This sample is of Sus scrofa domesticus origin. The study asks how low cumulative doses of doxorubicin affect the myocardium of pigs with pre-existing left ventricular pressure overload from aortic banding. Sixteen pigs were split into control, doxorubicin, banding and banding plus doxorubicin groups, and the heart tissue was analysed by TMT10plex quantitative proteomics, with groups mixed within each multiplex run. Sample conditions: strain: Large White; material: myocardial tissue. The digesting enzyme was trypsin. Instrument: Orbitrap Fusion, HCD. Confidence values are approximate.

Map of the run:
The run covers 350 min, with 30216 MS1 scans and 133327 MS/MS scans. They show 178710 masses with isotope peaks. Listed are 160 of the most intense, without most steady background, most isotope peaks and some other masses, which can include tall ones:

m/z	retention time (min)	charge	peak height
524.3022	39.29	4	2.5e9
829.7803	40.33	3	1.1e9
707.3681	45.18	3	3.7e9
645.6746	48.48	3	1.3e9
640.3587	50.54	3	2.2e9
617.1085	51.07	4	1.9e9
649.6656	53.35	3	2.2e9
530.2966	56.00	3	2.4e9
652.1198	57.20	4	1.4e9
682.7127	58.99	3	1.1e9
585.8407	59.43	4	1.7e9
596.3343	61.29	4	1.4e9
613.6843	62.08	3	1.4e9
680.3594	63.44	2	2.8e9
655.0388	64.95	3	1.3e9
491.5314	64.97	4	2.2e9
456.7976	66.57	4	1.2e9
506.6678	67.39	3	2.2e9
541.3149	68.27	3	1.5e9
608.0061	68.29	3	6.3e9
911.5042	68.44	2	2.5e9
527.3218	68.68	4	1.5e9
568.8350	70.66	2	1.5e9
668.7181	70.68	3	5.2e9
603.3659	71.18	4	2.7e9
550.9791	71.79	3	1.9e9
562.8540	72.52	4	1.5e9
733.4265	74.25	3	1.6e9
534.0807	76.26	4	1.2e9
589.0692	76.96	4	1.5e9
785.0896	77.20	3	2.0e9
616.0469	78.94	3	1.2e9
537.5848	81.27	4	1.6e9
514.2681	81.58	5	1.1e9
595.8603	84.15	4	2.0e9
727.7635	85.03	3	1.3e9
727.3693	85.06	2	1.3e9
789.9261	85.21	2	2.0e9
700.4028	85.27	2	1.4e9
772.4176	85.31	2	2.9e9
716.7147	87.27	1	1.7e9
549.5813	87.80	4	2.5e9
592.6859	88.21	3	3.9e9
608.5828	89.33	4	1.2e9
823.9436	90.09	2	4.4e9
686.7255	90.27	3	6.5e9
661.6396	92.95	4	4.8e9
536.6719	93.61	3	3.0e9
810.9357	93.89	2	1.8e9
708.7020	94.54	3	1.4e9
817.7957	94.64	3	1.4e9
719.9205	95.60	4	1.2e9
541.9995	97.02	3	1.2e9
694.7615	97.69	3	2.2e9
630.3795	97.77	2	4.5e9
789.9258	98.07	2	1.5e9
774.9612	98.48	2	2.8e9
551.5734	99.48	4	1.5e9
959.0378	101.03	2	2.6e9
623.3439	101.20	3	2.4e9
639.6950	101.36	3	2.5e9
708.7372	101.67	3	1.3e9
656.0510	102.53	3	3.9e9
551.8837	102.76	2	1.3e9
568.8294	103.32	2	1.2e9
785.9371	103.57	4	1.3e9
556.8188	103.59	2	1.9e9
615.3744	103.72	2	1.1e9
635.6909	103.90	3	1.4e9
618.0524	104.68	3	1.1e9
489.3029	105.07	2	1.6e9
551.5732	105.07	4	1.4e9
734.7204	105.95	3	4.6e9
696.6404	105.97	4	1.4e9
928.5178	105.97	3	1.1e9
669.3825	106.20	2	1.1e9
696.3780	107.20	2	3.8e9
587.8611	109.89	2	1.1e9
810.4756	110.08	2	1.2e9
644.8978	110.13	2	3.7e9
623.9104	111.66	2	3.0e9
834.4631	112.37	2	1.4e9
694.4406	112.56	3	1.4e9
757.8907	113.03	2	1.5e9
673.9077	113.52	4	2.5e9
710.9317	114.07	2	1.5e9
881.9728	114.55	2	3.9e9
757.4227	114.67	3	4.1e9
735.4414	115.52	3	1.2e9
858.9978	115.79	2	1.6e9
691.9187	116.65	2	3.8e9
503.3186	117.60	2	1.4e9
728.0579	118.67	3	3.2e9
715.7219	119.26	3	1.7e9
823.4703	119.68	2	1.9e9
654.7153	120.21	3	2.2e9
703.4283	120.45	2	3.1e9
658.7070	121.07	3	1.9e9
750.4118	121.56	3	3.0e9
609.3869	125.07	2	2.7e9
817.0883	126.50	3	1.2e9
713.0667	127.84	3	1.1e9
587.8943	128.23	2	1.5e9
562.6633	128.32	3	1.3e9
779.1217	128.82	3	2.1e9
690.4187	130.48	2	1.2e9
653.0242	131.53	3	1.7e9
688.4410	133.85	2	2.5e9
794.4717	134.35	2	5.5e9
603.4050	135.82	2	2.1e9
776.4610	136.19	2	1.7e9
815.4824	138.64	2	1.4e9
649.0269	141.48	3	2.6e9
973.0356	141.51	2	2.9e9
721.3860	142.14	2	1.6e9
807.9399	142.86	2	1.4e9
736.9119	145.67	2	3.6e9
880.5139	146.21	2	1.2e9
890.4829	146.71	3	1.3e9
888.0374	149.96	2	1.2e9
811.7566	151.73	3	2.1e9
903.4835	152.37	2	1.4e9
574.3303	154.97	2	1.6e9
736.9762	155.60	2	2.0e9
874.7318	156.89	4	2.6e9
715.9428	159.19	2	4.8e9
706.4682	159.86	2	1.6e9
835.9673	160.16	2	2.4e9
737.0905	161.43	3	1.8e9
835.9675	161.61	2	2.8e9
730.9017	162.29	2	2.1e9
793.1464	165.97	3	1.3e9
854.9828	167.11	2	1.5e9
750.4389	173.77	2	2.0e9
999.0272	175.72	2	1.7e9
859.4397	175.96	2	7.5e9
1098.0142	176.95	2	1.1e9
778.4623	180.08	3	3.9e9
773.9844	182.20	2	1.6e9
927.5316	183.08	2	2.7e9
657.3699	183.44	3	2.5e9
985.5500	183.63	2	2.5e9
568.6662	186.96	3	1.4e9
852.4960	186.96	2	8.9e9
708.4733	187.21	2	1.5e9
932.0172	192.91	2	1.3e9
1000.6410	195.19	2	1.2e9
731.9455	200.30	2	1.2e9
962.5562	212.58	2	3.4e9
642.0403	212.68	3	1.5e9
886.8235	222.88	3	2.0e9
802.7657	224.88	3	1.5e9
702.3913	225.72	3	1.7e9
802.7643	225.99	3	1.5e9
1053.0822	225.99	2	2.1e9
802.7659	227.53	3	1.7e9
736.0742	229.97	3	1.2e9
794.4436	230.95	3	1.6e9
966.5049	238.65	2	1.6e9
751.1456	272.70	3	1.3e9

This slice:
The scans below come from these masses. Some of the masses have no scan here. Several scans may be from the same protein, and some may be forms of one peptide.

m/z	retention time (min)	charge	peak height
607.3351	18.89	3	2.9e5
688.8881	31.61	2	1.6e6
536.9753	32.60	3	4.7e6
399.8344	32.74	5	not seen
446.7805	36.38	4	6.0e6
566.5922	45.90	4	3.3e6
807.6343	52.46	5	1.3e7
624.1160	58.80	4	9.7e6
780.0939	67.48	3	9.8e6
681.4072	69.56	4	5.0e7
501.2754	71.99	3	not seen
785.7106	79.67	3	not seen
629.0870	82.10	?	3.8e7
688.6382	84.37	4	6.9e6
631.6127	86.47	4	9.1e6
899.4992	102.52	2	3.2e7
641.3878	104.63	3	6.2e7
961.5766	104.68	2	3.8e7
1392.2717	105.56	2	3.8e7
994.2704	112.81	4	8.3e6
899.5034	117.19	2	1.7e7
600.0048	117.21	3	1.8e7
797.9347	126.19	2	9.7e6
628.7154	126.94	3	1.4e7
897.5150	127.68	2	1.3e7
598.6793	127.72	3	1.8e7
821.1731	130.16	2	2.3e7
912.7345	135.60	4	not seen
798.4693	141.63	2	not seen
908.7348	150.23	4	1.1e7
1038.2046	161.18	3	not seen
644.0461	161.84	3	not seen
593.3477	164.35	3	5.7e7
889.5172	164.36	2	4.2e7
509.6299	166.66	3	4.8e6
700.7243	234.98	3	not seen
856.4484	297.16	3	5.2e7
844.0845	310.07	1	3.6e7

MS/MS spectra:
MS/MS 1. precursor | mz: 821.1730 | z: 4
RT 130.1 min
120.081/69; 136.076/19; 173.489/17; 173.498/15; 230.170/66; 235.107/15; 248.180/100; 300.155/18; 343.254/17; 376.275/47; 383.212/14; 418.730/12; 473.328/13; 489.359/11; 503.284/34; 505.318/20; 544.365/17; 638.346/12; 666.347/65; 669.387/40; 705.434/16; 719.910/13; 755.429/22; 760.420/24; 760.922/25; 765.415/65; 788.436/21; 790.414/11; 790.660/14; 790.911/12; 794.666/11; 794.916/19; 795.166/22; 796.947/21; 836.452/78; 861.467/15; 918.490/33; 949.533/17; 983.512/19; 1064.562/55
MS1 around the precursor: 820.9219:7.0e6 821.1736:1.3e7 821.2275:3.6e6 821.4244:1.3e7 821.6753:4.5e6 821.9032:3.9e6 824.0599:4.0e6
Annotated peaks: nothing assigned
Peptide: none found

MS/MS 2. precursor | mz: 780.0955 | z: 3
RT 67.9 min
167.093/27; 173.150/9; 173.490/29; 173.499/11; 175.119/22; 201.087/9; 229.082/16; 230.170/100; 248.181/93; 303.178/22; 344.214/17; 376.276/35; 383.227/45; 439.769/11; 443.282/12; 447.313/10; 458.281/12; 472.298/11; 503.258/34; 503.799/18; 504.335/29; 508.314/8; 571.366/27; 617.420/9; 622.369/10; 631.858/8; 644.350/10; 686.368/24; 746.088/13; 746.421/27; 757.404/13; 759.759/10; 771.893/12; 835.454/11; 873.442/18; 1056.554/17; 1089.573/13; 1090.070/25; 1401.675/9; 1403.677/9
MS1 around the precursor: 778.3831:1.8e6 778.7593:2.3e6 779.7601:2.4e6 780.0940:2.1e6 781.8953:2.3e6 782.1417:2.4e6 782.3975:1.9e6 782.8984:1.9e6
Annotated peaks: cleaved tag at 230.170, b4++ at 383.227, y1+ at 376.276, y3+ at 504.335, b3+ at 571.366, b6++ at 503.799, b2+ at 472.298, b5++ at 439.769, y2+ at 447.313, y4+ at 617.420, b9++ at 631.858
Peptide: [TMT6plex]-EIVH[Carbamidomethyl]IQAGQC[Carbamidomethyl]GNQIGAK[TMT6plex]
Certainty: weak
Competing matches: [TMT6plex]-EIVH[Carbamidomethyl]LQAGQC[Carbamidomethyl]GNQIGAK[TMT6plex] (weak)
Leucine and isoleucine cannot be told apart here.
Source protein: Tubulin beta chain (TUBB, Q767L7) (or a close relative)

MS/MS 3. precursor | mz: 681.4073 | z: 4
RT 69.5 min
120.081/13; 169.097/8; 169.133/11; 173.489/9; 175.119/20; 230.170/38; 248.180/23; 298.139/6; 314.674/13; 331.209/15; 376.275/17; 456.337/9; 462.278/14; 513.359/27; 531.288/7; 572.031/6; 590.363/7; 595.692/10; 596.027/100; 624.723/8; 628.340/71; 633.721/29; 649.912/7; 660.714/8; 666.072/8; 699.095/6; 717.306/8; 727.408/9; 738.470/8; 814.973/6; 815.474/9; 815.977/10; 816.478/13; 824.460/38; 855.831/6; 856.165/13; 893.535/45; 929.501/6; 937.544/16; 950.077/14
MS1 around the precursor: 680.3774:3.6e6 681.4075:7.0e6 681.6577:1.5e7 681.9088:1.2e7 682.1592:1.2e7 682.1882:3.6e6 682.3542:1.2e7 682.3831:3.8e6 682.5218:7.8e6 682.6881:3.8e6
Annotated peaks: b11+++ at 596.027, y6+ at 628.340, b11++ at 893.535, cleaved tag at 230.170, y8+ at 824.460, b12+++ at 633.721, y1+ at 175.119, y9+ at 937.544, y3+ at 331.209, b12++ at 950.077, y6++ at 314.674, y7+ at 727.408, PA internal at 169.097, b13+++ at 666.072, y5+ at 531.288, PAE internal at 298.139, b14+++ at 699.095
Peptide: [TMT6plex]-TTK[TMT6plex]PTK[TMT6plex]PAASDLPVPAEGVR
Certainty: strong
Source protein: Caldesmon 1 (CALD1, A0A8D0S0Y4)

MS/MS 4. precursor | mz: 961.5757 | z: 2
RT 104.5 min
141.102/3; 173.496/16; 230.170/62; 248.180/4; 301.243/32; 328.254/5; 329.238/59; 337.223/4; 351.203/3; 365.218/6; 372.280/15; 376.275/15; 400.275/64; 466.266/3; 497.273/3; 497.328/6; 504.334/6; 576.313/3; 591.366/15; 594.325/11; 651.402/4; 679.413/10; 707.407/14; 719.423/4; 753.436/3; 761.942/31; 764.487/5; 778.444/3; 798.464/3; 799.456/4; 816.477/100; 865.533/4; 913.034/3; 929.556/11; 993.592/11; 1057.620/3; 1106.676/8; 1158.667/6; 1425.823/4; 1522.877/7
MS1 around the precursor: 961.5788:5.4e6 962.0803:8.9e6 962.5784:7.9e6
Annotated peaks: y5+ at 816.477, b2+ at 400.275, cleaved tag at 230.170, b1+ at 329.238, a1+ at 301.243, y12++ at 761.942, y1+ at 376.275, a2+ at 372.280, y3+ at 591.366, y6+ at 929.556, b8+ at 993.592, PPGLTQ internal at 594.325, b9+ at 1106.676, y12+ at 1522.877, y2+ at 504.334, y8+ at 1158.667, b3+ at 497.328, PPGL internal at 365.218, b6+ at 764.487, b5+ at 651.402, y11+ at 1425.823, y5-NH3+ at 799.456, b7+ at 865.533, y4+ at 719.423, y5-H2O+ at 798.464, y12-NH3++ at 753.436, PPGLT internal at 466.266, PGLTQ internal at 497.273, y7+ at 1057.620
Peptide: [TMT6plex]-VAPPGLTQIPQSQK[TMT6plex]
Certainty: very strong
Source protein: Sodium/potassium-transporting ATPase subunit beta-1 (ATP1B1, P05027)

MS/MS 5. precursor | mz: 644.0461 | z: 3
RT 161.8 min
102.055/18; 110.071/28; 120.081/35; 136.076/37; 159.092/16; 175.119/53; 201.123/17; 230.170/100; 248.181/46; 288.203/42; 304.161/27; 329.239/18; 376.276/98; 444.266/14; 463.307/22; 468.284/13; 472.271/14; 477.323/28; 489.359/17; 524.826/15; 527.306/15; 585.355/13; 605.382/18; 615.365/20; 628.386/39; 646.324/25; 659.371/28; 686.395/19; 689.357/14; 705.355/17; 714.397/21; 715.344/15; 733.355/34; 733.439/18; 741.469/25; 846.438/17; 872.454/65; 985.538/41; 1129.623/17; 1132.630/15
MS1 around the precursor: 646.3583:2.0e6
Annotated peaks: cleaved tag at 230.170, y1+ at 376.276, b6+ at 872.454, b7+ at 985.538, y2+ at 477.323, b4+ at 686.395, b1+ at 329.239, E immonium at 102.055, y3+ at 605.382, y4+ at 733.439, y8-H2O++ at 585.355
Peptide: [TMT6plex]-VLEDGELLVQQTK[TMT6plex]
Certainty: very strong
Source protein: Vesicle-fusing ATPase (NSF, A0A8D0MBL6)

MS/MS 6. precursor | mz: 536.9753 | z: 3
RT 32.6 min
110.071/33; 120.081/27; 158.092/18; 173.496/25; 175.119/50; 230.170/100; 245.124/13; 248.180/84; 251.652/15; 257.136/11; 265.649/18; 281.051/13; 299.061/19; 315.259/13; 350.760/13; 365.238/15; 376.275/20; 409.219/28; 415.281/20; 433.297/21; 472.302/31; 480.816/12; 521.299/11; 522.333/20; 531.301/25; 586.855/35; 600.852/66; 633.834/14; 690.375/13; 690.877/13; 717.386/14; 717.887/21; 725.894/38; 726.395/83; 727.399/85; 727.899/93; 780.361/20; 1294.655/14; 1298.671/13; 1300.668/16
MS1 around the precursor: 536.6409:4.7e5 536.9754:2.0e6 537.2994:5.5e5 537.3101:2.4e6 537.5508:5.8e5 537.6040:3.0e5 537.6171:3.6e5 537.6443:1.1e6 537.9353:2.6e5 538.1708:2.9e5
Annotated peaks: cleaved tag at 230.170, b6++ at 600.852, y1+ at 175.119, b4++ at 472.302, y3+ at 409.219, F immonium at 120.081, precursor-NH3+++ at 531.301, b3++ at 415.281, y6+ at 780.361, y1-NH3+ at 158.092, y8++ at 633.834, b2++ at 350.760, y2-NH3+ at 245.124, a1+ at 315.259
Peptide: [TMT6plex]-LK[TMT6plex]ENQEFSR
Certainty: very strong
Source protein: Nipsnap homolog 2 (NIPSNAP2, A0A8D0UQL2)

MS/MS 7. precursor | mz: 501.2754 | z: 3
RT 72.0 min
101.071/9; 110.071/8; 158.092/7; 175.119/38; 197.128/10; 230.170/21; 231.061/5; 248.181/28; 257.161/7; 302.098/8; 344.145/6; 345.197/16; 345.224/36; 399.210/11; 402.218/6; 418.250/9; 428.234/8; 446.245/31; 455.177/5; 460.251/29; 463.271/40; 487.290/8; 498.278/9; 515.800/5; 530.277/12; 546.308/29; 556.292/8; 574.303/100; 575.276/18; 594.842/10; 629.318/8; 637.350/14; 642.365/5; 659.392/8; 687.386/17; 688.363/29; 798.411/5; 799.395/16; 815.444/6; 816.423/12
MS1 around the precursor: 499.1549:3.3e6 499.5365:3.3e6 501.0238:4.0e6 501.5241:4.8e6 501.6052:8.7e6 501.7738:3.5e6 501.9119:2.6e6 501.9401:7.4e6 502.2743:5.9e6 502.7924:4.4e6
Annotated peaks: b3+ at 574.303, y1+ at 175.119, b2+ at 446.245, y4+ at 460.251, a3+ at 546.308, cleaved tag at 230.170, b4+ at 687.386, a2+ at 418.250, Q immonium at 101.071, b3-H2O+ at 556.292, b2-H2O+ at 428.234, a4+ at 659.392, y1-NH3+ at 158.092, b5+ at 815.444, b5-NH3+ at 798.411
Peptide: [TMT6plex]-SEQLQNLGLDR
Certainty: moderate
Source protein: RNA helicase (A0A8D0Y8R4), if the peptide is right

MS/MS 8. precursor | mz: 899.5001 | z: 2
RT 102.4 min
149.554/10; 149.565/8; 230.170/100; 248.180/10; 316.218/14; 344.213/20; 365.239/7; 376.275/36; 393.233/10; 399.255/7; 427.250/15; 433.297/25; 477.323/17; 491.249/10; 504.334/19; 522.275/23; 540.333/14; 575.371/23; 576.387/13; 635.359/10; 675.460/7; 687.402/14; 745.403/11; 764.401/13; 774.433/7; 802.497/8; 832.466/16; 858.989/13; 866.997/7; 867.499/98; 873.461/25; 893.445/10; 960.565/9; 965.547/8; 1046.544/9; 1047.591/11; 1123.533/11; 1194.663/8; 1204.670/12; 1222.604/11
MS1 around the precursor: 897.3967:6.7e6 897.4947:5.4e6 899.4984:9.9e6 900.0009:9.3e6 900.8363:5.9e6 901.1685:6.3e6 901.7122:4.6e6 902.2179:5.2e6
Annotated peaks: cleaved tag at 230.170, y1+ at 376.275, b2+ at 522.275, y2+ at 477.323, y3+ at 576.387, b4+ at 764.401, b7+ at 1123.533, b8+ at 1222.604, b3+ at 635.359, b1+ at 393.233, b5+ at 893.445, a1+ at 365.239, y4+ at 675.460
Peptide: [TMT6plex]-YEIEETEVVTK[TMT6plex]
Certainty: very strong
Source protein: Caldesmon 1 (CALD1, A0A8D0S0Y4)

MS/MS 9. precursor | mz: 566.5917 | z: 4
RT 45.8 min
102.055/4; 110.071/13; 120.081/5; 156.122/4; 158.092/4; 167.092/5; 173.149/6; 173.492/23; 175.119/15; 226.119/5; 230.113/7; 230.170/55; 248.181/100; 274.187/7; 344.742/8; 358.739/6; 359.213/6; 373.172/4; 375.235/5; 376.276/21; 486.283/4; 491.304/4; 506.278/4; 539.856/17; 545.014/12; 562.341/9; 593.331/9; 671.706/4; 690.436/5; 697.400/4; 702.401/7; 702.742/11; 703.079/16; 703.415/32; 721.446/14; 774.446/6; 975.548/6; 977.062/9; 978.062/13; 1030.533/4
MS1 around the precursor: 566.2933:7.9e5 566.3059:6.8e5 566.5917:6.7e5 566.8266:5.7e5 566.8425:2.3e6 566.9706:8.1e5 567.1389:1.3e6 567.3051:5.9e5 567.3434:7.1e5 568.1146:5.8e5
Annotated peaks: cleaved tag at 230.170, y1+ at 376.276, y5++ at 539.856, y4+ at 721.446, b6++ at 593.331, precursor-NH3++++ at 562.341, y9++ at 774.446, b2++ at 358.739, b1+ at 359.213, F immonium at 120.081, E immonium at 102.055
Peptide: [TMT6plex]-EK[TMT6plex]PQEDK[TMT6plex]PTFK[TMT6plex]
Certainty: very strong
Source protein: Caldesmon 1 (CALD1, A0A8D0S0Y4)

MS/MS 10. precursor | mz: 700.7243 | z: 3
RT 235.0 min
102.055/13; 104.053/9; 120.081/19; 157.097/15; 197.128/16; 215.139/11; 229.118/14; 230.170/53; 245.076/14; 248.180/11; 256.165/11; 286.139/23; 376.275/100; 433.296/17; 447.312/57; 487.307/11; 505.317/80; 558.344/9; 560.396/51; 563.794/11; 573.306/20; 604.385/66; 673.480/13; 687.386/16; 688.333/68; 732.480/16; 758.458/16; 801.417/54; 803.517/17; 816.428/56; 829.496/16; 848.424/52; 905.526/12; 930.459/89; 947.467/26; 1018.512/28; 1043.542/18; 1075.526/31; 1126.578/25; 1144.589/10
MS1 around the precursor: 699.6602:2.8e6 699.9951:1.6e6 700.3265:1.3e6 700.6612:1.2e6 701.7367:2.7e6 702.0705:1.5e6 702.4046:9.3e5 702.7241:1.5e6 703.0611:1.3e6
Annotated peaks: b6+ at 930.459, b5+ at 816.428, cleaved tag at 230.170, b7+ at 1043.542, b4+ at 687.386, E immonium at 102.055
Peptide: [TMT6plex]-SEQLQ[Deamidated]NLGLDRSLLQR
Certainty: very weak
Source protein: RNA helicase (A0A8D0Y8R4), if the peptide is right

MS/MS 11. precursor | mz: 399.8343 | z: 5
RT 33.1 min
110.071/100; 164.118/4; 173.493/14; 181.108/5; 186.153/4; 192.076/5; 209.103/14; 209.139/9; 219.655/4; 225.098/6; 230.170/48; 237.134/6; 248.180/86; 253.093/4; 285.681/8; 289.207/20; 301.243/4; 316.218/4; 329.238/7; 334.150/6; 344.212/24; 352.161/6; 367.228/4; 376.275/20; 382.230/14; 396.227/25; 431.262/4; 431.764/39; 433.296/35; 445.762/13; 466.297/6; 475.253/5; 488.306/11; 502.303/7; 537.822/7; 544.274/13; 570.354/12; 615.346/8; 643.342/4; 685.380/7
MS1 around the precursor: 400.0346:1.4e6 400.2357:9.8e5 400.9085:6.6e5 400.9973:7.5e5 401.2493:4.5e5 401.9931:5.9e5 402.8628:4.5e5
Annotated peaks: nothing assigned
Peptide: no peptide assigned

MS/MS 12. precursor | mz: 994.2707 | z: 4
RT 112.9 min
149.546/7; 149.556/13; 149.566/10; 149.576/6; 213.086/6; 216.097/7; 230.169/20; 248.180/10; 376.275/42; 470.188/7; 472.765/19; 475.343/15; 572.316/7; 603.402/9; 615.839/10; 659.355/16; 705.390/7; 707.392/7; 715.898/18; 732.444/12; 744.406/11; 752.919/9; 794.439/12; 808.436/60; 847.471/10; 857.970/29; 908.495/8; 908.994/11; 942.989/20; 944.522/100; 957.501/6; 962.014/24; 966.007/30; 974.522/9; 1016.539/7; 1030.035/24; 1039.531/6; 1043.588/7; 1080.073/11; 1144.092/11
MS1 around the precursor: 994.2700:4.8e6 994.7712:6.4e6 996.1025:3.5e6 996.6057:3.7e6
Annotated peaks: y6+ at 944.522, b10++ at 808.436, y1+ at 376.275, b13++ at 966.007, b11++ at 857.970, b14++ at 1030.035, cleaved tag at 230.169, y6++ at 472.765, b8++ at 715.898, b7++ at 659.355, y2+ at 475.343, y4+ at 732.444, b12++ isotope at 908.994, b16++ at 1144.092, b9++ at 744.406, b6++ at 615.839, y5+ at 847.471, y3+ at 603.402, b12++ at 908.495, PDEQ internal at 470.188, y7+ at 1043.588, NT internal at 216.097, b13-NH3++ at 957.501, PD internal at 213.086
Peptide: [TMT6plex]-QK[TMT6plex]QEEESLGQVTDQVEVNTQNSVPDEQVK[TMT6plex] isolated at M+1
Certainty: strong
Source protein: Caldesmon 1 (CALD1, A0A8D0S0Y4)

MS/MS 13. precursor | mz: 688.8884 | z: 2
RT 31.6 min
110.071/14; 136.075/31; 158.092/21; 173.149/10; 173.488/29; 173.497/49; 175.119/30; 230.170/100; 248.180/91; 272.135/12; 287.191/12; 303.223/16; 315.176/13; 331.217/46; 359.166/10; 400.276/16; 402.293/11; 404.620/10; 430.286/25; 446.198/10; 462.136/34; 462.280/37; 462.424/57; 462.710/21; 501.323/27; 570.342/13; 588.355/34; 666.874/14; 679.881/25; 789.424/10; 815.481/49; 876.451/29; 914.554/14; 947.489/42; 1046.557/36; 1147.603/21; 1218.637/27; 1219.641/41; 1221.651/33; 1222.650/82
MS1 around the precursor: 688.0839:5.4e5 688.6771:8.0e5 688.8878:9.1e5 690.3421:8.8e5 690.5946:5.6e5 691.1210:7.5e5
Annotated peaks: cleaved tag at 230.170, b6+ at 815.481, b1+ at 331.217, y10+ at 947.489, y11+ at 1046.557, b4+ at 588.355, y1+ at 175.119, y9+ at 876.451, b3+ at 501.323, b2+ at 430.286, precursor-H2O++ at 679.881, y1-NH3+ at 158.092, a1+ at 303.223, b7+ at 914.554, b4-H2O+ at 570.342, y3-NH3+ at 272.135, a2+ at 402.293, y8+ at 789.424, y5-NH3+ at 446.198, y4-NH3+ at 359.166
Peptide: [TMT6plex]-TVASVQVSSGGR
Certainty: very strong
Source protein: Pyridine nucleotide-disulfide oxidoreductase domain-containing protein 2 (A0A8D1FEQ8)

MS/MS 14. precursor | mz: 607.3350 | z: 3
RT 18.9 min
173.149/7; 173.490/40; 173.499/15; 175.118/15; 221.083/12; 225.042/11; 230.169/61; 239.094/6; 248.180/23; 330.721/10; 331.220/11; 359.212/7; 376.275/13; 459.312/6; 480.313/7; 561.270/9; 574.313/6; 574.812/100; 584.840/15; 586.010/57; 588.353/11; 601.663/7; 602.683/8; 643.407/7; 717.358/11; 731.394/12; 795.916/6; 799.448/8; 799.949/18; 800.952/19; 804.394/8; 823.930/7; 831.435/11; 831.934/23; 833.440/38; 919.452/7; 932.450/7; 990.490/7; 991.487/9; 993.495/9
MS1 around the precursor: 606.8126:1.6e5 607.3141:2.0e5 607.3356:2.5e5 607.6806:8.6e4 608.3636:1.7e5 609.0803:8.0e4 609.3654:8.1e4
Annotated peaks: cleaved tag at 230.169, y1+ at 175.118, y12++ at 731.394, a1+ at 331.220, b5+ at 717.358, y4++ at 330.721, b6+ at 804.394, b1+ at 359.212, b7+ at 932.450, precursor-NH3+++ at 601.663, y4-NH3+ at 643.407
Peptide: [TMT6plex]-ETEGASQVEAGK[TMT6plex]R
Certainty: strong
Source protein: Caldesmon 1 (CALD1, A0A8D0S0Y4)

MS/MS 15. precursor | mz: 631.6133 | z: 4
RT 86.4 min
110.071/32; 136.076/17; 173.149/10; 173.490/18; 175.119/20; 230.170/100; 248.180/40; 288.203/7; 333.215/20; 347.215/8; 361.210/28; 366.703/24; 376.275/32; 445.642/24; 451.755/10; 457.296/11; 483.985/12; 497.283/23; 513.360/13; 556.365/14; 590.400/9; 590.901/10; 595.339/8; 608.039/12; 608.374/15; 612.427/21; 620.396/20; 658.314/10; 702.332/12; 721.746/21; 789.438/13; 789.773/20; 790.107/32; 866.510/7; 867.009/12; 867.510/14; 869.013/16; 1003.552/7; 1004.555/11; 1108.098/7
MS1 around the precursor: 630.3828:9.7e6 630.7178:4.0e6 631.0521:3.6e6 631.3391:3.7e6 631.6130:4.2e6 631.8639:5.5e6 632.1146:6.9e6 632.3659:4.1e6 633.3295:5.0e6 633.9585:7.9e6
Annotated peaks: cleaved tag at 230.170, y1+ at 376.275, b1+ at 361.210, y5+++ at 445.642, y13+++ at 721.746, y3+ at 620.396, a1+ at 333.215, y10+++ isotope at 608.374, b4+ at 702.332, y10+++ at 608.039, y6+++ at 483.985
Peptide: [TMT6plex]-MPEDGLSDDK[TMT6plex]K[TMT6plex]PFK[TMT6plex]
Certainty: strong
Source protein: Caldesmon 1 (CALD1, A0A8D0S0Y4)

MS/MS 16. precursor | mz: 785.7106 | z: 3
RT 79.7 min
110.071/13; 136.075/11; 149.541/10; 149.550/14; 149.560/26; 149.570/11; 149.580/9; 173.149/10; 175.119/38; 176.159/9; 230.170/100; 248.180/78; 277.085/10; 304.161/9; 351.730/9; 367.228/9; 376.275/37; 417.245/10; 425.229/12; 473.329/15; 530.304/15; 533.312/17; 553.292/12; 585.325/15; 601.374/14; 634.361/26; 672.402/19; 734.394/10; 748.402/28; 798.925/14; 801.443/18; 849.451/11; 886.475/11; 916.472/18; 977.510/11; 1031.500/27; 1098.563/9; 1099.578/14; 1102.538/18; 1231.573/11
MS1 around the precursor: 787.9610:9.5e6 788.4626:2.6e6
Annotated peaks: cleaved tag at 230.170, y1+ at 175.119, b5+ at 748.402, y9+ at 1031.500, b4+ at 634.361, y6+ at 672.402, y8+ at 916.472, y7+ at 801.443, y10+ at 1102.538, b3+ at 533.312, b6+ at 849.451, b7+ at 977.510, y11+ at 1231.573, y3+ at 417.245, y2+ at 304.161
Peptide: [TMT6plex]-TTTTNTQM[Oxidation]EADDEAALLER
Certainty: very strong
Source protein: Caldesmon 1 (CALD1, A0A8D0S0Y4)

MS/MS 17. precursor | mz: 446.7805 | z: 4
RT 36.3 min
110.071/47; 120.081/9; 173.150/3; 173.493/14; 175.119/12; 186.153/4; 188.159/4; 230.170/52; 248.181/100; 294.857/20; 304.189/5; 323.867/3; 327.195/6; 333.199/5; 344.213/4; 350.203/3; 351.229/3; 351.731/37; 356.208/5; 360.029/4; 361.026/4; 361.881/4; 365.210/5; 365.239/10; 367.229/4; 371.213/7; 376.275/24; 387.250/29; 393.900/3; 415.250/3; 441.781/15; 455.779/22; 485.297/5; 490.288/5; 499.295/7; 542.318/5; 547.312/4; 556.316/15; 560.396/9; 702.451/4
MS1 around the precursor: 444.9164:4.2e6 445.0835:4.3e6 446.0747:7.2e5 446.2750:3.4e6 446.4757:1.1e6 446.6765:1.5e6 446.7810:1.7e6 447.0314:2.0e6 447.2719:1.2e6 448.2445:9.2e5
Annotated peaks: cleaved tag at 230.170, H immonium at 110.071, b2++ at 351.731, b3++ at 387.250, y1+ at 376.275, b4++ at 455.779, b6++ at 556.316, y3+ at 560.396, b6+++ at 371.213, b5++ at 499.295, b5-H2O++ at 490.288, b5+++ at 333.199, b4+++ at 304.189, b2+ at 702.451, b6-H2O++ at 547.312
Peptide: [TMT6plex]-K[TMT6plex]DAHSNLLAK[TMT6plex]
Certainty: very strong
Source protein: Nipsnap homolog 2 (NIPSNAP2, A0A8D0UQL2)

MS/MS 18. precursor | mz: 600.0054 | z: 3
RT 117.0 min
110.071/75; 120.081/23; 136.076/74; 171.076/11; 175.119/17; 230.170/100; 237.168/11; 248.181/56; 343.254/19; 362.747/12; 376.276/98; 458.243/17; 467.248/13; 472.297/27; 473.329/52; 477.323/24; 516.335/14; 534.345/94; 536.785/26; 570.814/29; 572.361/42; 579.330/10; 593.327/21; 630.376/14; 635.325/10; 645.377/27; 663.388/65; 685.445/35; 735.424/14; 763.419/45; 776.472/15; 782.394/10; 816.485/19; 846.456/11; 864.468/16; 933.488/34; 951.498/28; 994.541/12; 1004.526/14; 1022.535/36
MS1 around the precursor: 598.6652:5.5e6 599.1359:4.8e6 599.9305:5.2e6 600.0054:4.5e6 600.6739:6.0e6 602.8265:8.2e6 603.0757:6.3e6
Annotated peaks: cleaved tag at 230.170, y1+ at 376.276, y3+ at 534.345, Y immonium at 136.076, y4+ at 663.388, b4+ at 763.419, a3+ at 572.361, b7+ at 1022.535, b6-H2O+ at 933.488, b6+ at 951.498, y4-H2O+ at 645.377, b2+ at 472.297, y2+ at 477.323, b1+ at 343.254, b5+ at 864.468, y5+ at 776.472, b7-H2O+ at 1004.526, y3-H2O+ at 516.335, a4+ at 735.424, a7+ at 994.541, b5-H2O+ at 846.456
Peptide: [TMT6plex]-LEQYTSAIEGTK[TMT6plex]
Certainty: very strong
Source protein: Caldesmon 1 (CALD1, A0A8D0S0Y4)

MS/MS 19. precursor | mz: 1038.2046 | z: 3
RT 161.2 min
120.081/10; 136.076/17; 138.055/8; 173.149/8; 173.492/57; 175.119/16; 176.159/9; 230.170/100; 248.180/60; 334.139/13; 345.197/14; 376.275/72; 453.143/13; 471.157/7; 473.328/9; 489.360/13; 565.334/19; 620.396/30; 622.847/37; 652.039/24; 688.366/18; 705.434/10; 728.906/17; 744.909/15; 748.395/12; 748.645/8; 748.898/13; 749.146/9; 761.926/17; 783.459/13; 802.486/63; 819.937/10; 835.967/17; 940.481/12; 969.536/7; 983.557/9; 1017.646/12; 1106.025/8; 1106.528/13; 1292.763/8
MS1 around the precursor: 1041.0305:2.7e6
Annotated peaks: cleaved tag at 230.170, y1+ at 376.275, y5+ at 802.486, b7++ at 622.847, b6++ at 565.334, b8++ at 688.366, b9++ at 744.909, b1+ at 345.197, b15++ isotope at 1106.528, y2+ at 489.360, b12++ at 940.481, F immonium at 120.081, y4+ at 705.434, b15++ at 1106.025
Peptide: [TMT6plex]-DLAQK[TMT6plex]DDMIFEDC[Carbamidomethyl]GNVPSELK[TMT6plex] isolated at M+1
Certainty: very strong
Source protein: Sodium/potassium-transporting ATPase subunit beta-1 (ATP1B1, P05027)

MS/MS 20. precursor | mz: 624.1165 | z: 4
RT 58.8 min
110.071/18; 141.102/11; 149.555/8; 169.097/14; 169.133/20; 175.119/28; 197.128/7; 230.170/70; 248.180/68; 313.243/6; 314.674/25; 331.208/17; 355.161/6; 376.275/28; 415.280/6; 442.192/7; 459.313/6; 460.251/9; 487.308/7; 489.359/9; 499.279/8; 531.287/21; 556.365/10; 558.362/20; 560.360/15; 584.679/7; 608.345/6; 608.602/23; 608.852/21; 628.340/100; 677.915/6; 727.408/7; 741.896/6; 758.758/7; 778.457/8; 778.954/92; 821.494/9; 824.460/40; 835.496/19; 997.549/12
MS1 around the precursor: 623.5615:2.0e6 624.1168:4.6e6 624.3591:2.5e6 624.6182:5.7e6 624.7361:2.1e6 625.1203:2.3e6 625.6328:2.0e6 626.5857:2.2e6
Compared with scan 3, this peptide measures about 229.16 Da lighter. Recurring here: scan 3's y1+, y3+, y5+, y6+, y6++, y7+ and y8+. Moved by the same mass, divided by the ion's charge: scan 3's b11++ to 778.954, b12++ to 835.496.
Annotated peaks: y6+ at 628.340, b11++ at 778.954, cleaved tag at 230.170, y8+ at 824.460, y1+ at 175.119, y6++ at 314.674, y5+ at 531.287, PV-CO internal at 169.133, b6++ at 558.362, b12++ at 835.496, y3+ at 331.208, b3+ at 560.360, PA internal at 169.097, PA-CO internal at 141.102, TK[TMT6plex]P internal at 556.365, y4+ at 460.251, PV internal at 197.128, y7+ at 727.408, PAASD internal at 442.192, TK[TMT6plex] internal at 459.313, PAEG internal at 355.161
Peptide: TTK[TMT6plex]PTK[TMT6plex]PAASDLPVPAEGVR
Certainty: very strong
Source protein: Caldesmon 1 (CALD1, A0A8D0S0Y4)

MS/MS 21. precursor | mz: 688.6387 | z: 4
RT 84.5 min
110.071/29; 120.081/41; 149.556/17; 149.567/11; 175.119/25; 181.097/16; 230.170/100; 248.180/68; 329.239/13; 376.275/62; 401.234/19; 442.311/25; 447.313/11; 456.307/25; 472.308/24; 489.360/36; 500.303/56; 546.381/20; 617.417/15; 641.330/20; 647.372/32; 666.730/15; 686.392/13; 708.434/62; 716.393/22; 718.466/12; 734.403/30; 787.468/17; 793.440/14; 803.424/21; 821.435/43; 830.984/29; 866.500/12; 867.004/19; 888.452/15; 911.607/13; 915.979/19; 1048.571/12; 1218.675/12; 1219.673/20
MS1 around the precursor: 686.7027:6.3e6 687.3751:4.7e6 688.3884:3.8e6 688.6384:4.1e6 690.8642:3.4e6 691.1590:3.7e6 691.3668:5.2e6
Annotated peaks: cleaved tag at 230.170, y1+ at 376.275, y9++ at 708.434, b3+ at 500.303, b6+ at 821.435, F immonium at 120.081, y2+ at 489.360, b4+ at 647.372, b5+ at 734.403, y12++ at 830.984, a3+ at 472.308, b5-H2O+ at 716.393, b6-H2O+ at 803.424, y3+ at 546.381, y13++ isotope at 867.004, b2+ at 401.234, y11++ at 787.468, y4+ at 617.417, a6+ at 793.440, y5+ at 718.466, y13++ at 866.500
Peptide: [TMT6plex]-GNVFSSPTASGTPNK[TMT6plex]ETAGLK[TMT6plex] isolated at M+1
Certainty: very strong
Source protein: Caldesmon 1 (CALD1, A0A8D0S0Y4)

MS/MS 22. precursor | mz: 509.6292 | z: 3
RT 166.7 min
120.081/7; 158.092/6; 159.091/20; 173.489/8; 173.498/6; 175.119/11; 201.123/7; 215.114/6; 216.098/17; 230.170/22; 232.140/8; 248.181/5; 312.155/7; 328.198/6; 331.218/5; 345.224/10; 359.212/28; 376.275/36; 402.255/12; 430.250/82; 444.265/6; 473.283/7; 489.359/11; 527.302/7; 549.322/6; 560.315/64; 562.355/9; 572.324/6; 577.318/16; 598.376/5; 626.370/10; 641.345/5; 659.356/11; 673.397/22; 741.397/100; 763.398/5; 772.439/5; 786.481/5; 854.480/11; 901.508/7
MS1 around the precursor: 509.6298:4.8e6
Annotated peaks: b5+ at 741.397, b2+ at 430.250, y5+ at 560.315, b1+ at 359.212, y6+ at 673.397, cleaved tag at 230.170, SQ internal at 216.098, a2+ at 402.255, b6+ at 854.480, y1+ at 175.119, b4+ at 626.370, y3+ at 345.224, y2+ at 232.140, y4+ at 473.283, y8+ at 901.508, b3+ at 527.302, PVD internal at 312.155, LS internal at 201.123, y10++ at 549.322, y3-NH3+ at 328.198, y2-NH3+ at 215.114, y1-NH3+ at 158.092, y7+ at 786.481, a1+ at 331.218, a4+ at 598.376
Peptide: [TMT6plex]-EAPVDLLSQIGR
Certainty: very strong
Source protein: Transmembrane protein 109 (TMEM109, A0A8D1B3A9)

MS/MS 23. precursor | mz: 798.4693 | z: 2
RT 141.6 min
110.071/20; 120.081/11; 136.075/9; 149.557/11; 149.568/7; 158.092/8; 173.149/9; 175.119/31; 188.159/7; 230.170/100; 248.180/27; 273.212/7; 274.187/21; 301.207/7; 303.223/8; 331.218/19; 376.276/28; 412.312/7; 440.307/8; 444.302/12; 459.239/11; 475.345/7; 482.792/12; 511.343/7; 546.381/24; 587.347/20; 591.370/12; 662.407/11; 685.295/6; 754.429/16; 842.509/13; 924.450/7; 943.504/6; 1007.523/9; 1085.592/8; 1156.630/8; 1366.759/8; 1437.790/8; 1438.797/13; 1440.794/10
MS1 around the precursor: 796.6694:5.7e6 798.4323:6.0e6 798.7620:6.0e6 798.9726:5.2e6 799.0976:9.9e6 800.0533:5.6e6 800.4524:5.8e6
Annotated peaks: cleaved tag at 230.170, y1+ at 175.119, b6+ at 754.429, y8+ at 842.509, y1-NH3+ at 158.092, y11+ at 1085.592, y12+ at 1156.630, b2+ at 440.307, a2+ at 412.312, b3+ at 511.343
Peptide: [TMT6plex]-PLAGGEPISLGSLR
Certainty: strong
Source protein: Glutathione peroxidase 1 (GPX1, Q8MJ14)

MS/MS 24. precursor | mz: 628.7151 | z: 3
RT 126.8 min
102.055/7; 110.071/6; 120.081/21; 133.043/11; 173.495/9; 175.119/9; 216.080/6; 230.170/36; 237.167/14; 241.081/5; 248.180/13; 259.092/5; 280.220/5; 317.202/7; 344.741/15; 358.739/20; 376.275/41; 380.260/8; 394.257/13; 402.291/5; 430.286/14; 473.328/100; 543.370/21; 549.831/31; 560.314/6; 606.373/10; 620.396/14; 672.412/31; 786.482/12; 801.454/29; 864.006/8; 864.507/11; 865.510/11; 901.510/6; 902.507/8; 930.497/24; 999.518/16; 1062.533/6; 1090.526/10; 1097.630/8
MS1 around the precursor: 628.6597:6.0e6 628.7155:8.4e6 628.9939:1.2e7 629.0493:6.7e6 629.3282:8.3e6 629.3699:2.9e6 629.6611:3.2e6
Relative to scan 22, this peptide measures about 357.26 Da heavier. Shared peaks include scan 22's y1+, y5+, y7+ and y8+.
Annotated peaks: cleaved tag at 230.170, b6++ at 549.831, b2++ at 358.739, b3++ at 394.257, y7+ at 786.482, b7++ at 606.373, y1+ at 175.119, y10+ at 1097.630, E immonium at 102.055, y5+ at 560.314, y8+ at 901.510
Peptide: [TMT6plex]-K[TMT6plex]EAPVDLLSQIGR
Certainty: very strong
Source protein: Transmembrane protein 109 (TMEM109, A0A8D1B3A9)

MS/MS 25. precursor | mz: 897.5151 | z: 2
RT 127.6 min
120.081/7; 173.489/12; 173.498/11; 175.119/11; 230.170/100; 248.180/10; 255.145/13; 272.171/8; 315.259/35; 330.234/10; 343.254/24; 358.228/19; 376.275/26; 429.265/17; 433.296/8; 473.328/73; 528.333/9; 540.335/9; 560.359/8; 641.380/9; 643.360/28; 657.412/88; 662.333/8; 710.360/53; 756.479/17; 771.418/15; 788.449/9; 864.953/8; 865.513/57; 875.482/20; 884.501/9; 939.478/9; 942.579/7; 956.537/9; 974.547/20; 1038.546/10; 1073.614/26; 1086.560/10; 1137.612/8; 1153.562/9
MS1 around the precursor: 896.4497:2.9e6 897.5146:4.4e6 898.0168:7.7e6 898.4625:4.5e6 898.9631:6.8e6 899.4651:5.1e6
Annotated peaks: cleaved tag at 230.170, y4+ at 657.412, y2+ at 473.328, precursor-CH4SO++ at 865.513, a1+ at 315.259, b8-CH4SO+ at 1073.614, y1+ at 376.275, b1+ at 343.254, b6-CH4SO+ at 875.482, b7-CH4SO+ at 974.547, y5+ at 756.479, b7+ at 1038.546, b3-CH4SO+ at 540.335, b5-CH4SO+ at 788.449, b4-CH4SO+ at 641.380, b6+ at 939.478, b8+ at 1137.612, y3+ at 560.359, y7+ at 942.579, F immonium at 120.081
Peptide: [TMT6plex]-IM[Oxidation]NTFSVVPSPK[TMT6plex]
Certainty: very strong
Source protein: Tubulin beta chain (TUBB, Q767L7) (or a close relative)
Probable second peptide in the scan: [TMT6plex]-QAVDQISNGFFSPR, 2+, precursor 897.97. Ions: y1+ at 175.119, y2+ at 272.171, b2+ at 429.265, b3+ at 528.333, b4+ at 643.360, y6+ at 710.360, b5+ at 771.418, b6+ at 884.501

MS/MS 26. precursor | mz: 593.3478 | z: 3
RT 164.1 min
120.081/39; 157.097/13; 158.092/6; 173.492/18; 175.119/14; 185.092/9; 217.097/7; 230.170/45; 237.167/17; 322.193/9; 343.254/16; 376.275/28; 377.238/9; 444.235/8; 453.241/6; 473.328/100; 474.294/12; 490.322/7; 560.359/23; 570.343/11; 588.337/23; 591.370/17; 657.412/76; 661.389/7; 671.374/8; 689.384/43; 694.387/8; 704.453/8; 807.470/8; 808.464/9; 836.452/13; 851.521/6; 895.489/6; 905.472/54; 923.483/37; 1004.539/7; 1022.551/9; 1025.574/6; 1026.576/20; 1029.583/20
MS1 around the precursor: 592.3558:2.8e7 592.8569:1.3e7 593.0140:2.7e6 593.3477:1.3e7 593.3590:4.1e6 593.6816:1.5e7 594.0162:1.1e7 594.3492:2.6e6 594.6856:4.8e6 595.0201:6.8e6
Relative to scan 25, this peptide measures about 15.99 Da lighter. The peaks in common include scan 25's b1+, y1+, y2+, y3+ and y4+. Moved by the same mass: scan 25's b6+ to 923.483, b7+ to 1022.551.
Annotated peaks: y2+ at 473.328, y4+ at 657.412, b6-H2O+ at 905.472, cleaved tag at 230.170, b4+ at 689.384, F immonium at 120.081, b6+ at 923.483, y1+ at 376.275, b3+ at 588.337, y3+ at 560.359, y2++ at 237.167, b1+ at 343.254, b5+ at 836.452, PS-CO internal at 157.097, b2+ at 474.294, b7+ at 1022.551, PS internal at 185.092, b4-H2O+ at 671.374, b7-H2O+ at 1004.539, a4+ at 661.389, a6+ at 895.489
Peptide: [TMT6plex]-IMNTFSVVPSPK[TMT6plex]
Certainty: very strong
Source protein: Tubulin beta chain (TUBB, Q767L7) (or a close relative)
Probable second peptide in the scan: [TMT6plex]-FITIFGTR, 2+, precursor 592.36. Ions: y1+ at 175.119, b2+ at 490.322, b3+ at 591.370, y6+ at 694.387, b4+ at 704.453, y7+ at 807.470, b5+ at 851.521

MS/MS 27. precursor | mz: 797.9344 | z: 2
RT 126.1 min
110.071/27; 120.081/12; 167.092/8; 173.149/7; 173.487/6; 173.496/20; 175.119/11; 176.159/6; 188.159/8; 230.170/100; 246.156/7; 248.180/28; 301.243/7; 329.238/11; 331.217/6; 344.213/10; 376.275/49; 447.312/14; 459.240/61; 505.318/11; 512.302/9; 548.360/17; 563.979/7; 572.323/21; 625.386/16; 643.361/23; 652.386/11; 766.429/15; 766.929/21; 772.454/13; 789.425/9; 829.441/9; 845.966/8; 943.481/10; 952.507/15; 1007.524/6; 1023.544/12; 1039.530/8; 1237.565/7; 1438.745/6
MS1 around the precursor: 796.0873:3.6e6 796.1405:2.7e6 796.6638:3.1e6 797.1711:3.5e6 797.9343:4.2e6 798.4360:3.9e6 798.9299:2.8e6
Annotated peaks: cleaved tag at 230.170, b2+ at 459.240, y1+ at 376.275, b4+ at 643.361, b3+ at 572.323, y4+ at 766.429, y5+ at 952.507, F immonium at 120.081, y6+ at 1023.544, y3+ at 652.386, y2+ at 505.318, b6+ at 943.481, b1+ at 344.213, b5+ at 829.441, precursor-NH3++ at 789.425
Peptide: [TMT6plex]-NDIAWNFEK[TMT6plex]
Certainty: very strong
Source protein: Glutathione peroxidase 1 (GPX1, Q8MJ14)
Probable second peptide in the scan: [TMT6plex]-GPQLFHMDPSGTFVQC[Carbamidomethyl]DAR, 3+, precursor 798.05. Ions: y1+ at 175.119, y2+ at 246.156, b3+ at 512.302, b4+ at 625.386, b5+ at 772.454, y11+ at 1237.565

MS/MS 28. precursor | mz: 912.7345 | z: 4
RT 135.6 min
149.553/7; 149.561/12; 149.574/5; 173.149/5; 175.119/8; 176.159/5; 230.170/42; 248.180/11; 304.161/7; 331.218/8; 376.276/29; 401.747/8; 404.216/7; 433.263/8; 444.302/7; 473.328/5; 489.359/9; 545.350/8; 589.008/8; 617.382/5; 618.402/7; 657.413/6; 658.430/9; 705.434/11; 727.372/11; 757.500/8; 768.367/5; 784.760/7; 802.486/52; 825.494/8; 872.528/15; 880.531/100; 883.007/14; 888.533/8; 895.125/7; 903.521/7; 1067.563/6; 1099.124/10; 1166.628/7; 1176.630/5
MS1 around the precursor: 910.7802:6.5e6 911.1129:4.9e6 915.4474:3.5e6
Annotated peaks: y5+ at 802.486, cleaved tag at 230.170, y1+ at 376.276, b9++ at 883.007, y4+ at 705.434, y2+ at 489.359, b8++ at 825.494, b3++ at 433.263, b9+++ at 589.008, y5++ at 401.747, y3+ at 618.402, K[TMT6plex]DLA internal at 657.413
Peptide: [TMT6plex]-YK[TMT6plex]DLAQK[TMT6plex]DDM[Oxidation]IFEDC[Carbamidomethyl]GNVPSELK[TMT6plex]
Certainty: strong
Source protein: Sodium/potassium-transporting ATPase subunit beta-1 (ATP1B1, P05027)
Probable second peptide in the scan: [TMT6plex]-TLTIVDTGIGM[Oxidation]TK[TMT6plex], 2+, precursor 912.53. Ions: b2+ at 444.302, b3+ at 545.350, b4+ at 658.430, b5+ at 757.500, b6+ at 872.528, y8+ at 1067.563, y9+ at 1166.628

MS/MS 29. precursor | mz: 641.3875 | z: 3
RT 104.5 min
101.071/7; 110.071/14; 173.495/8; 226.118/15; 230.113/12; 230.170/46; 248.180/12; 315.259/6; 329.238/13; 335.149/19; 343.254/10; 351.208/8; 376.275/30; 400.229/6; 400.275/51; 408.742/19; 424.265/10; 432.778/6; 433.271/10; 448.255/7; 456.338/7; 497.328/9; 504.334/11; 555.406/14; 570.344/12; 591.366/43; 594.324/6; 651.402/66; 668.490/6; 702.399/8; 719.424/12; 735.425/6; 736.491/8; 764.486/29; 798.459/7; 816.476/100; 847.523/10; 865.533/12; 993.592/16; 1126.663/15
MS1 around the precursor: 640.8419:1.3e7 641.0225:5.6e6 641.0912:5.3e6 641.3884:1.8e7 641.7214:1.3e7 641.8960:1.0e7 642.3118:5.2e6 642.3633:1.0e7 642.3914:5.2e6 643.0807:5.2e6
Same neutral mass as scan 4, in a different charge state and at about the same time. Recurring here: that scan's b6+, b7+, b8+, y1+, y2+, y3+, y4+ and y5+.
Annotated peaks: y5+ at 816.476, b5+ at 651.402, b2+ at 400.275, cleaved tag at 230.170, y3+ at 591.366, y1+ at 376.275, b6+ at 764.486, y5++ at 408.742, b8+ at 993.592, PQ internal at 226.118, b1+ at 329.238, TQ internal at 230.113, b7+ at 865.533, y4+ at 719.424, y2+ at 504.334, b7-H2O+ at 847.523, b3+ at 497.328, a6+ at 736.491, y4-H2O++ at 351.208, y4-NH3+ at 702.399, y5-H2O+ at 798.459, Q immonium at 101.071, PPGLTQ internal at 594.324, y5-NH3++ at 400.229
Peptide: [TMT6plex]-VAPPGLTQIPQSQK[TMT6plex]
Certainty: very strong
Source protein: Sodium/potassium-transporting ATPase subunit beta-1 (ATP1B1, P05027)

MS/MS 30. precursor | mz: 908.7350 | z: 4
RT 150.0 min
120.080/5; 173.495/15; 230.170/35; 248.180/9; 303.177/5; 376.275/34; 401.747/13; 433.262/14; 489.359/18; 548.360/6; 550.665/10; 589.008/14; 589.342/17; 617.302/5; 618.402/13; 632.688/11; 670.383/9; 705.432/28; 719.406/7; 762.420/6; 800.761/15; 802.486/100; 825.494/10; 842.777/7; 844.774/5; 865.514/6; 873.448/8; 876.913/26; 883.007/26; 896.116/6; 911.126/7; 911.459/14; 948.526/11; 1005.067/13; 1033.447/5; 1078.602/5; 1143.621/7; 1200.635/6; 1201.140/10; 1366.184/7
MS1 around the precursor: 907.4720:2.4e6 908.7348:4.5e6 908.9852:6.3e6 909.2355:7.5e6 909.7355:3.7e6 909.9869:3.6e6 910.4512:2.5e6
Against scan 28, this peptide measures about 16.00 Da lighter. The peaks in common include scan 28's b9++, b9+++, y1+, y2+, y3+, y4+, y5+ and y5++.
Annotated peaks: y5+ at 802.486, cleaved tag at 230.170, y1+ at 376.275, y4+ at 705.432, b9++ at 883.007, y2+ at 489.359, b9+++ isotope at 589.342, b14+++ at 800.761, b9+++ at 589.008, b3++ at 433.262, b17+++ isotope at 911.459, y3+ at 618.402, b11++ at 1005.067, y5++ at 401.747, b10++ at 948.526, b10+++ at 632.688, b8++ at 825.494, b8+++ at 550.665, b14++ isotope at 1201.140, b11+++ at 670.383, b17+++ at 911.126, b12+++ at 719.406, b17++ at 1366.184, b3+ at 865.514, b13+++ at 762.420, b14++ at 1200.635, b12++ at 1078.602, F immonium at 120.080
Peptide: [TMT6plex]-YK[TMT6plex]DLAQK[TMT6plex]DDMIFEDC[Carbamidomethyl]GNVPSELK[TMT6plex]
Certainty: very strong
Source protein: Sodium/potassium-transporting ATPase subunit beta-1 (ATP1B1, P05027)

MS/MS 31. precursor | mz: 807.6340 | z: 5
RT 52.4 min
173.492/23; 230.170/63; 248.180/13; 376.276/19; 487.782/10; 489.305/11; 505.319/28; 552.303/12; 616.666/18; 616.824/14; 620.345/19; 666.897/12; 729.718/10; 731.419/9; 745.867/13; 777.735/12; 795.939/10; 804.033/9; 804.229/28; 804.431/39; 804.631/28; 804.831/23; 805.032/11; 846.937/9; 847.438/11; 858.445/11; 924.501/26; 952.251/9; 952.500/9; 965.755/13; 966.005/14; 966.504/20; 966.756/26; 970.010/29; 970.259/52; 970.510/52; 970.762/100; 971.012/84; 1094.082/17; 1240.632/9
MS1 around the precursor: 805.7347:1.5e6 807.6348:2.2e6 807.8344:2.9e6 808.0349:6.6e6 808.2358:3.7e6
Annotated peaks: cleaved tag at 230.170, precursor-NH3^5 isotope at 804.431, y2+ at 505.319, precursor-NH3^5 2nd isotope at 804.631, precursor-NH3^5 at 804.229, b9++ at 924.501, precursor-NH3^5 3rd isotope at 804.831, y1+ at 376.276, y3+ at 620.345, b9+++ at 616.666, b12++ at 1094.082, b6++ at 616.824, b8++ at 745.867, b14+++ at 777.735, y7++ at 666.897, b5++ at 552.303, b16+++ at 858.445, y4++ at 489.305, y9++ at 795.939, b4++ at 487.782, b12+++ at 729.718, y8++ at 731.419, precursor-H2O^5 at 804.033
Peptide: [TMT6plex]-EK[TMT6plex]EEEEEEK[TMT6plex]PNQGSIEENQIK[TMT6plex]DEK[TMT6plex]
Certainty: very strong
Source protein: a variant or close relative of Caldesmon 1 (CALD1, A0A8D0S0Y4)

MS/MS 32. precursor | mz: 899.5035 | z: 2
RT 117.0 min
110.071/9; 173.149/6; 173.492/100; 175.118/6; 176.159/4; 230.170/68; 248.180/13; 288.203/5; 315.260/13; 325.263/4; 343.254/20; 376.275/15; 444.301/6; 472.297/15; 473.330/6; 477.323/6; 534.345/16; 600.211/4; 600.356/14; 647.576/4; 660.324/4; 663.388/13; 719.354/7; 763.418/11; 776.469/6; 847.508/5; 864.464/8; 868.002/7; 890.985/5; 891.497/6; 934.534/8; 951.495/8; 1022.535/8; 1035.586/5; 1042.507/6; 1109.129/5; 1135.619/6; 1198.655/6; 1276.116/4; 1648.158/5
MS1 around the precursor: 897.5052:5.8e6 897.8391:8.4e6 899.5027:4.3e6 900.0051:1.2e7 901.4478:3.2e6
Same neutral mass as scan 18, in a different charge state and at about the same time. The peaks in common include that scan's b5+, b6+, b7+, y1+, y2+, y3+, y4+ and y5+.
Annotated peaks: cleaved tag at 230.170, b1+ at 343.254, y3+ at 534.345, b2+ at 472.297, y1+ at 376.275, b3+ at 600.356, a1+ at 315.260, y4+ at 663.388, b4+ at 763.418, b6+ at 951.495, b5+ at 864.464, b7+ at 1022.535, y7+ at 934.534, y2+ at 477.323, y9+ at 1198.655, b8+ at 1135.619, y5+ at 776.469, a2+ at 444.301, y6+ at 847.508, y8+ at 1035.586, precursor-NH3++ at 890.985
Peptide: [TMT6plex]-LEQYTSAIEGTK[TMT6plex]
Certainty: very strong
Source protein: Caldesmon 1 (CALD1, A0A8D0S0Y4)

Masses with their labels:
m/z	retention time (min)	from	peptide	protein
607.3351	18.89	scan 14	[TMT6plex]-ETEGASQVEAGK[TMT6plex]R	CALD1
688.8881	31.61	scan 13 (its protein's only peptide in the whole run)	[TMT6plex]-TVASVQVSSGGR	Pyridine nucleotide-disulfide oxidoreductase domain-containing protein 2 (A0A8D1FEQ8) (rests on one peptide)
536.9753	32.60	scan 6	[TMT6plex]-LK[TMT6plex]ENQEFSR	NIPSNAP2
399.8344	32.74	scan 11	no label	-
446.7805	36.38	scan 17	[TMT6plex]-K[TMT6plex]DAHSNLLAK[TMT6plex]	NIPSNAP2
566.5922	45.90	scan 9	[TMT6plex]-EK[TMT6plex]PQEDK[TMT6plex]PTFK[TMT6plex]	CALD1
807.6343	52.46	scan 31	[TMT6plex]-EK[TMT6plex]EEEEEEK[TMT6plex]PNQGSIEENQIK[TMT6plex]DEK[TMT6plex]	a variant or close relative of CALD1
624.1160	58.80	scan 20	TTK[TMT6plex]PTK[TMT6plex]PAASDLPVPAEGVR	CALD1
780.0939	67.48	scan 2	[TMT6plex]-EIVH[Carbamidomethyl]IQAGQC[Carbamidomethyl]GNQIGAK[TMT6plex] (I or L uncertain)	TUBB (or a close relative)
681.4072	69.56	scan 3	[TMT6plex]-TTK[TMT6plex]PTK[TMT6plex]PAASDLPVPAEGVR	CALD1
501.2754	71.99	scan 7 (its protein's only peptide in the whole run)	[TMT6plex]-SEQLQNLGLDR (uncertain)	RNA helicase (A0A8D0Y8R4), if the peptide is right (rests on one peptide)
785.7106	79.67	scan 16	[TMT6plex]-TTTTNTQM[Oxidation]EADDEAALLER	CALD1
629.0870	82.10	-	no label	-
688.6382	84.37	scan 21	[TMT6plex]-GNVFSSPTASGTPNK[TMT6plex]ETAGLK[TMT6plex] isolated at M+1	CALD1
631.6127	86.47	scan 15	[TMT6plex]-MPEDGLSDDK[TMT6plex]K[TMT6plex]PFK[TMT6plex]	CALD1
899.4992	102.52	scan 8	[TMT6plex]-YEIEETEVVTK[TMT6plex]	CALD1
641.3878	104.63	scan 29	[TMT6plex]-VAPPGLTQIPQSQK[TMT6plex]	ATP1B1
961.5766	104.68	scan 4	[TMT6plex]-VAPPGLTQIPQSQK[TMT6plex]	ATP1B1
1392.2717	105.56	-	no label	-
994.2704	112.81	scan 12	[TMT6plex]-QK[TMT6plex]QEEESLGQVTDQVEVNTQNSVPDEQVK[TMT6plex] isolated at M+1	CALD1
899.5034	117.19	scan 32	[TMT6plex]-LEQYTSAIEGTK[TMT6plex]	CALD1
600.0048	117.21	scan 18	[TMT6plex]-LEQYTSAIEGTK[TMT6plex]	CALD1
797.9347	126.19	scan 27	[TMT6plex]-NDIAWNFEK[TMT6plex]	GPX1
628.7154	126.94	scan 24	[TMT6plex]-K[TMT6plex]EAPVDLLSQIGR	TMEM109
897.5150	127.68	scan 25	[TMT6plex]-IM[Oxidation]NTFSVVPSPK[TMT6plex]	TUBB (or a close relative)
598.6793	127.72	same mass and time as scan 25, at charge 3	[TMT6plex]-IM[Oxidation]NTFSVVPSPK[TMT6plex]	TUBB (or a close relative)
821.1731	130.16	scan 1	no label	-
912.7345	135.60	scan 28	[TMT6plex]-YK[TMT6plex]DLAQK[TMT6plex]DDM[Oxidation]IFEDC[Carbamidomethyl]GNVPSELK[TMT6plex]	ATP1B1
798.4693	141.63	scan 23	[TMT6plex]-PLAGGEPISLGSLR	GPX1
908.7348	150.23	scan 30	[TMT6plex]-YK[TMT6plex]DLAQK[TMT6plex]DDMIFEDC[Carbamidomethyl]GNVPSELK[TMT6plex]	ATP1B1
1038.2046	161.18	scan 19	[TMT6plex]-DLAQK[TMT6plex]DDMIFEDC[Carbamidomethyl]GNVPSELK[TMT6plex] isolated at M+1	ATP1B1
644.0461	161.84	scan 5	[TMT6plex]-VLEDGELLVQQTK[TMT6plex]	NSF
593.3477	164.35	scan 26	[TMT6plex]-IMNTFSVVPSPK[TMT6plex]	TUBB (or a close relative)
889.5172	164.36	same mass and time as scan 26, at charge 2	[TMT6plex]-IMNTFSVVPSPK[TMT6plex]	TUBB (or a close relative)
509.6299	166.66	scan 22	[TMT6plex]-EAPVDLLSQIGR	TMEM109
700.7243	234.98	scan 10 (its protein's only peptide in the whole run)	[TMT6plex]-SEQLQ[Deamidated]NLGLDRSLLQR (only a guess)	RNA helicase (A0A8D0Y8R4), if the peptide is right (rests on one peptide)
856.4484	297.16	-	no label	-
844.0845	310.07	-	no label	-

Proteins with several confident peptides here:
- Scans 2, 25 and 26: 2 peptides of Tubulin beta chain (TUBB, Q767L7). These scans cover residues 3-19 and 163-174 of its 444 residues. Each could also come from a close relative.
- Scans 3, 8, 9, 12, 14, 15, 16, 18, 20, 21, 31 and 32: 10 peptides of Caldesmon 1 (CALD1, A0A8D0S0Y4) or of its close relatives.
- Scans 4, 19, 28, 29 and 30: 3 peptides of Sodium/potassium-transporting ATPase subunit beta-1 (ATP1B1, P05027). These scans cover residues 72-85 and 112-134 of its 303 residues.
- Scans 6 and 17: 2 peptides of Nipsnap homolog 2 (NIPSNAP2, A0A8D0UQL2). These scans cover residues 58-67 and 144-152 of its 344 residues.
- Scans 22 and 24: 2 peptides of Transmembrane protein 109 (TMEM109, A0A8D1B3A9). These scans cover residues 47-59 of its 300 residues.
- Scans 23 and 27: 2 peptides of Glutathione peroxidase 1 (GPX1, Q8MJ14). These scans cover residues 26-39 and 161-169 of its 206 residues.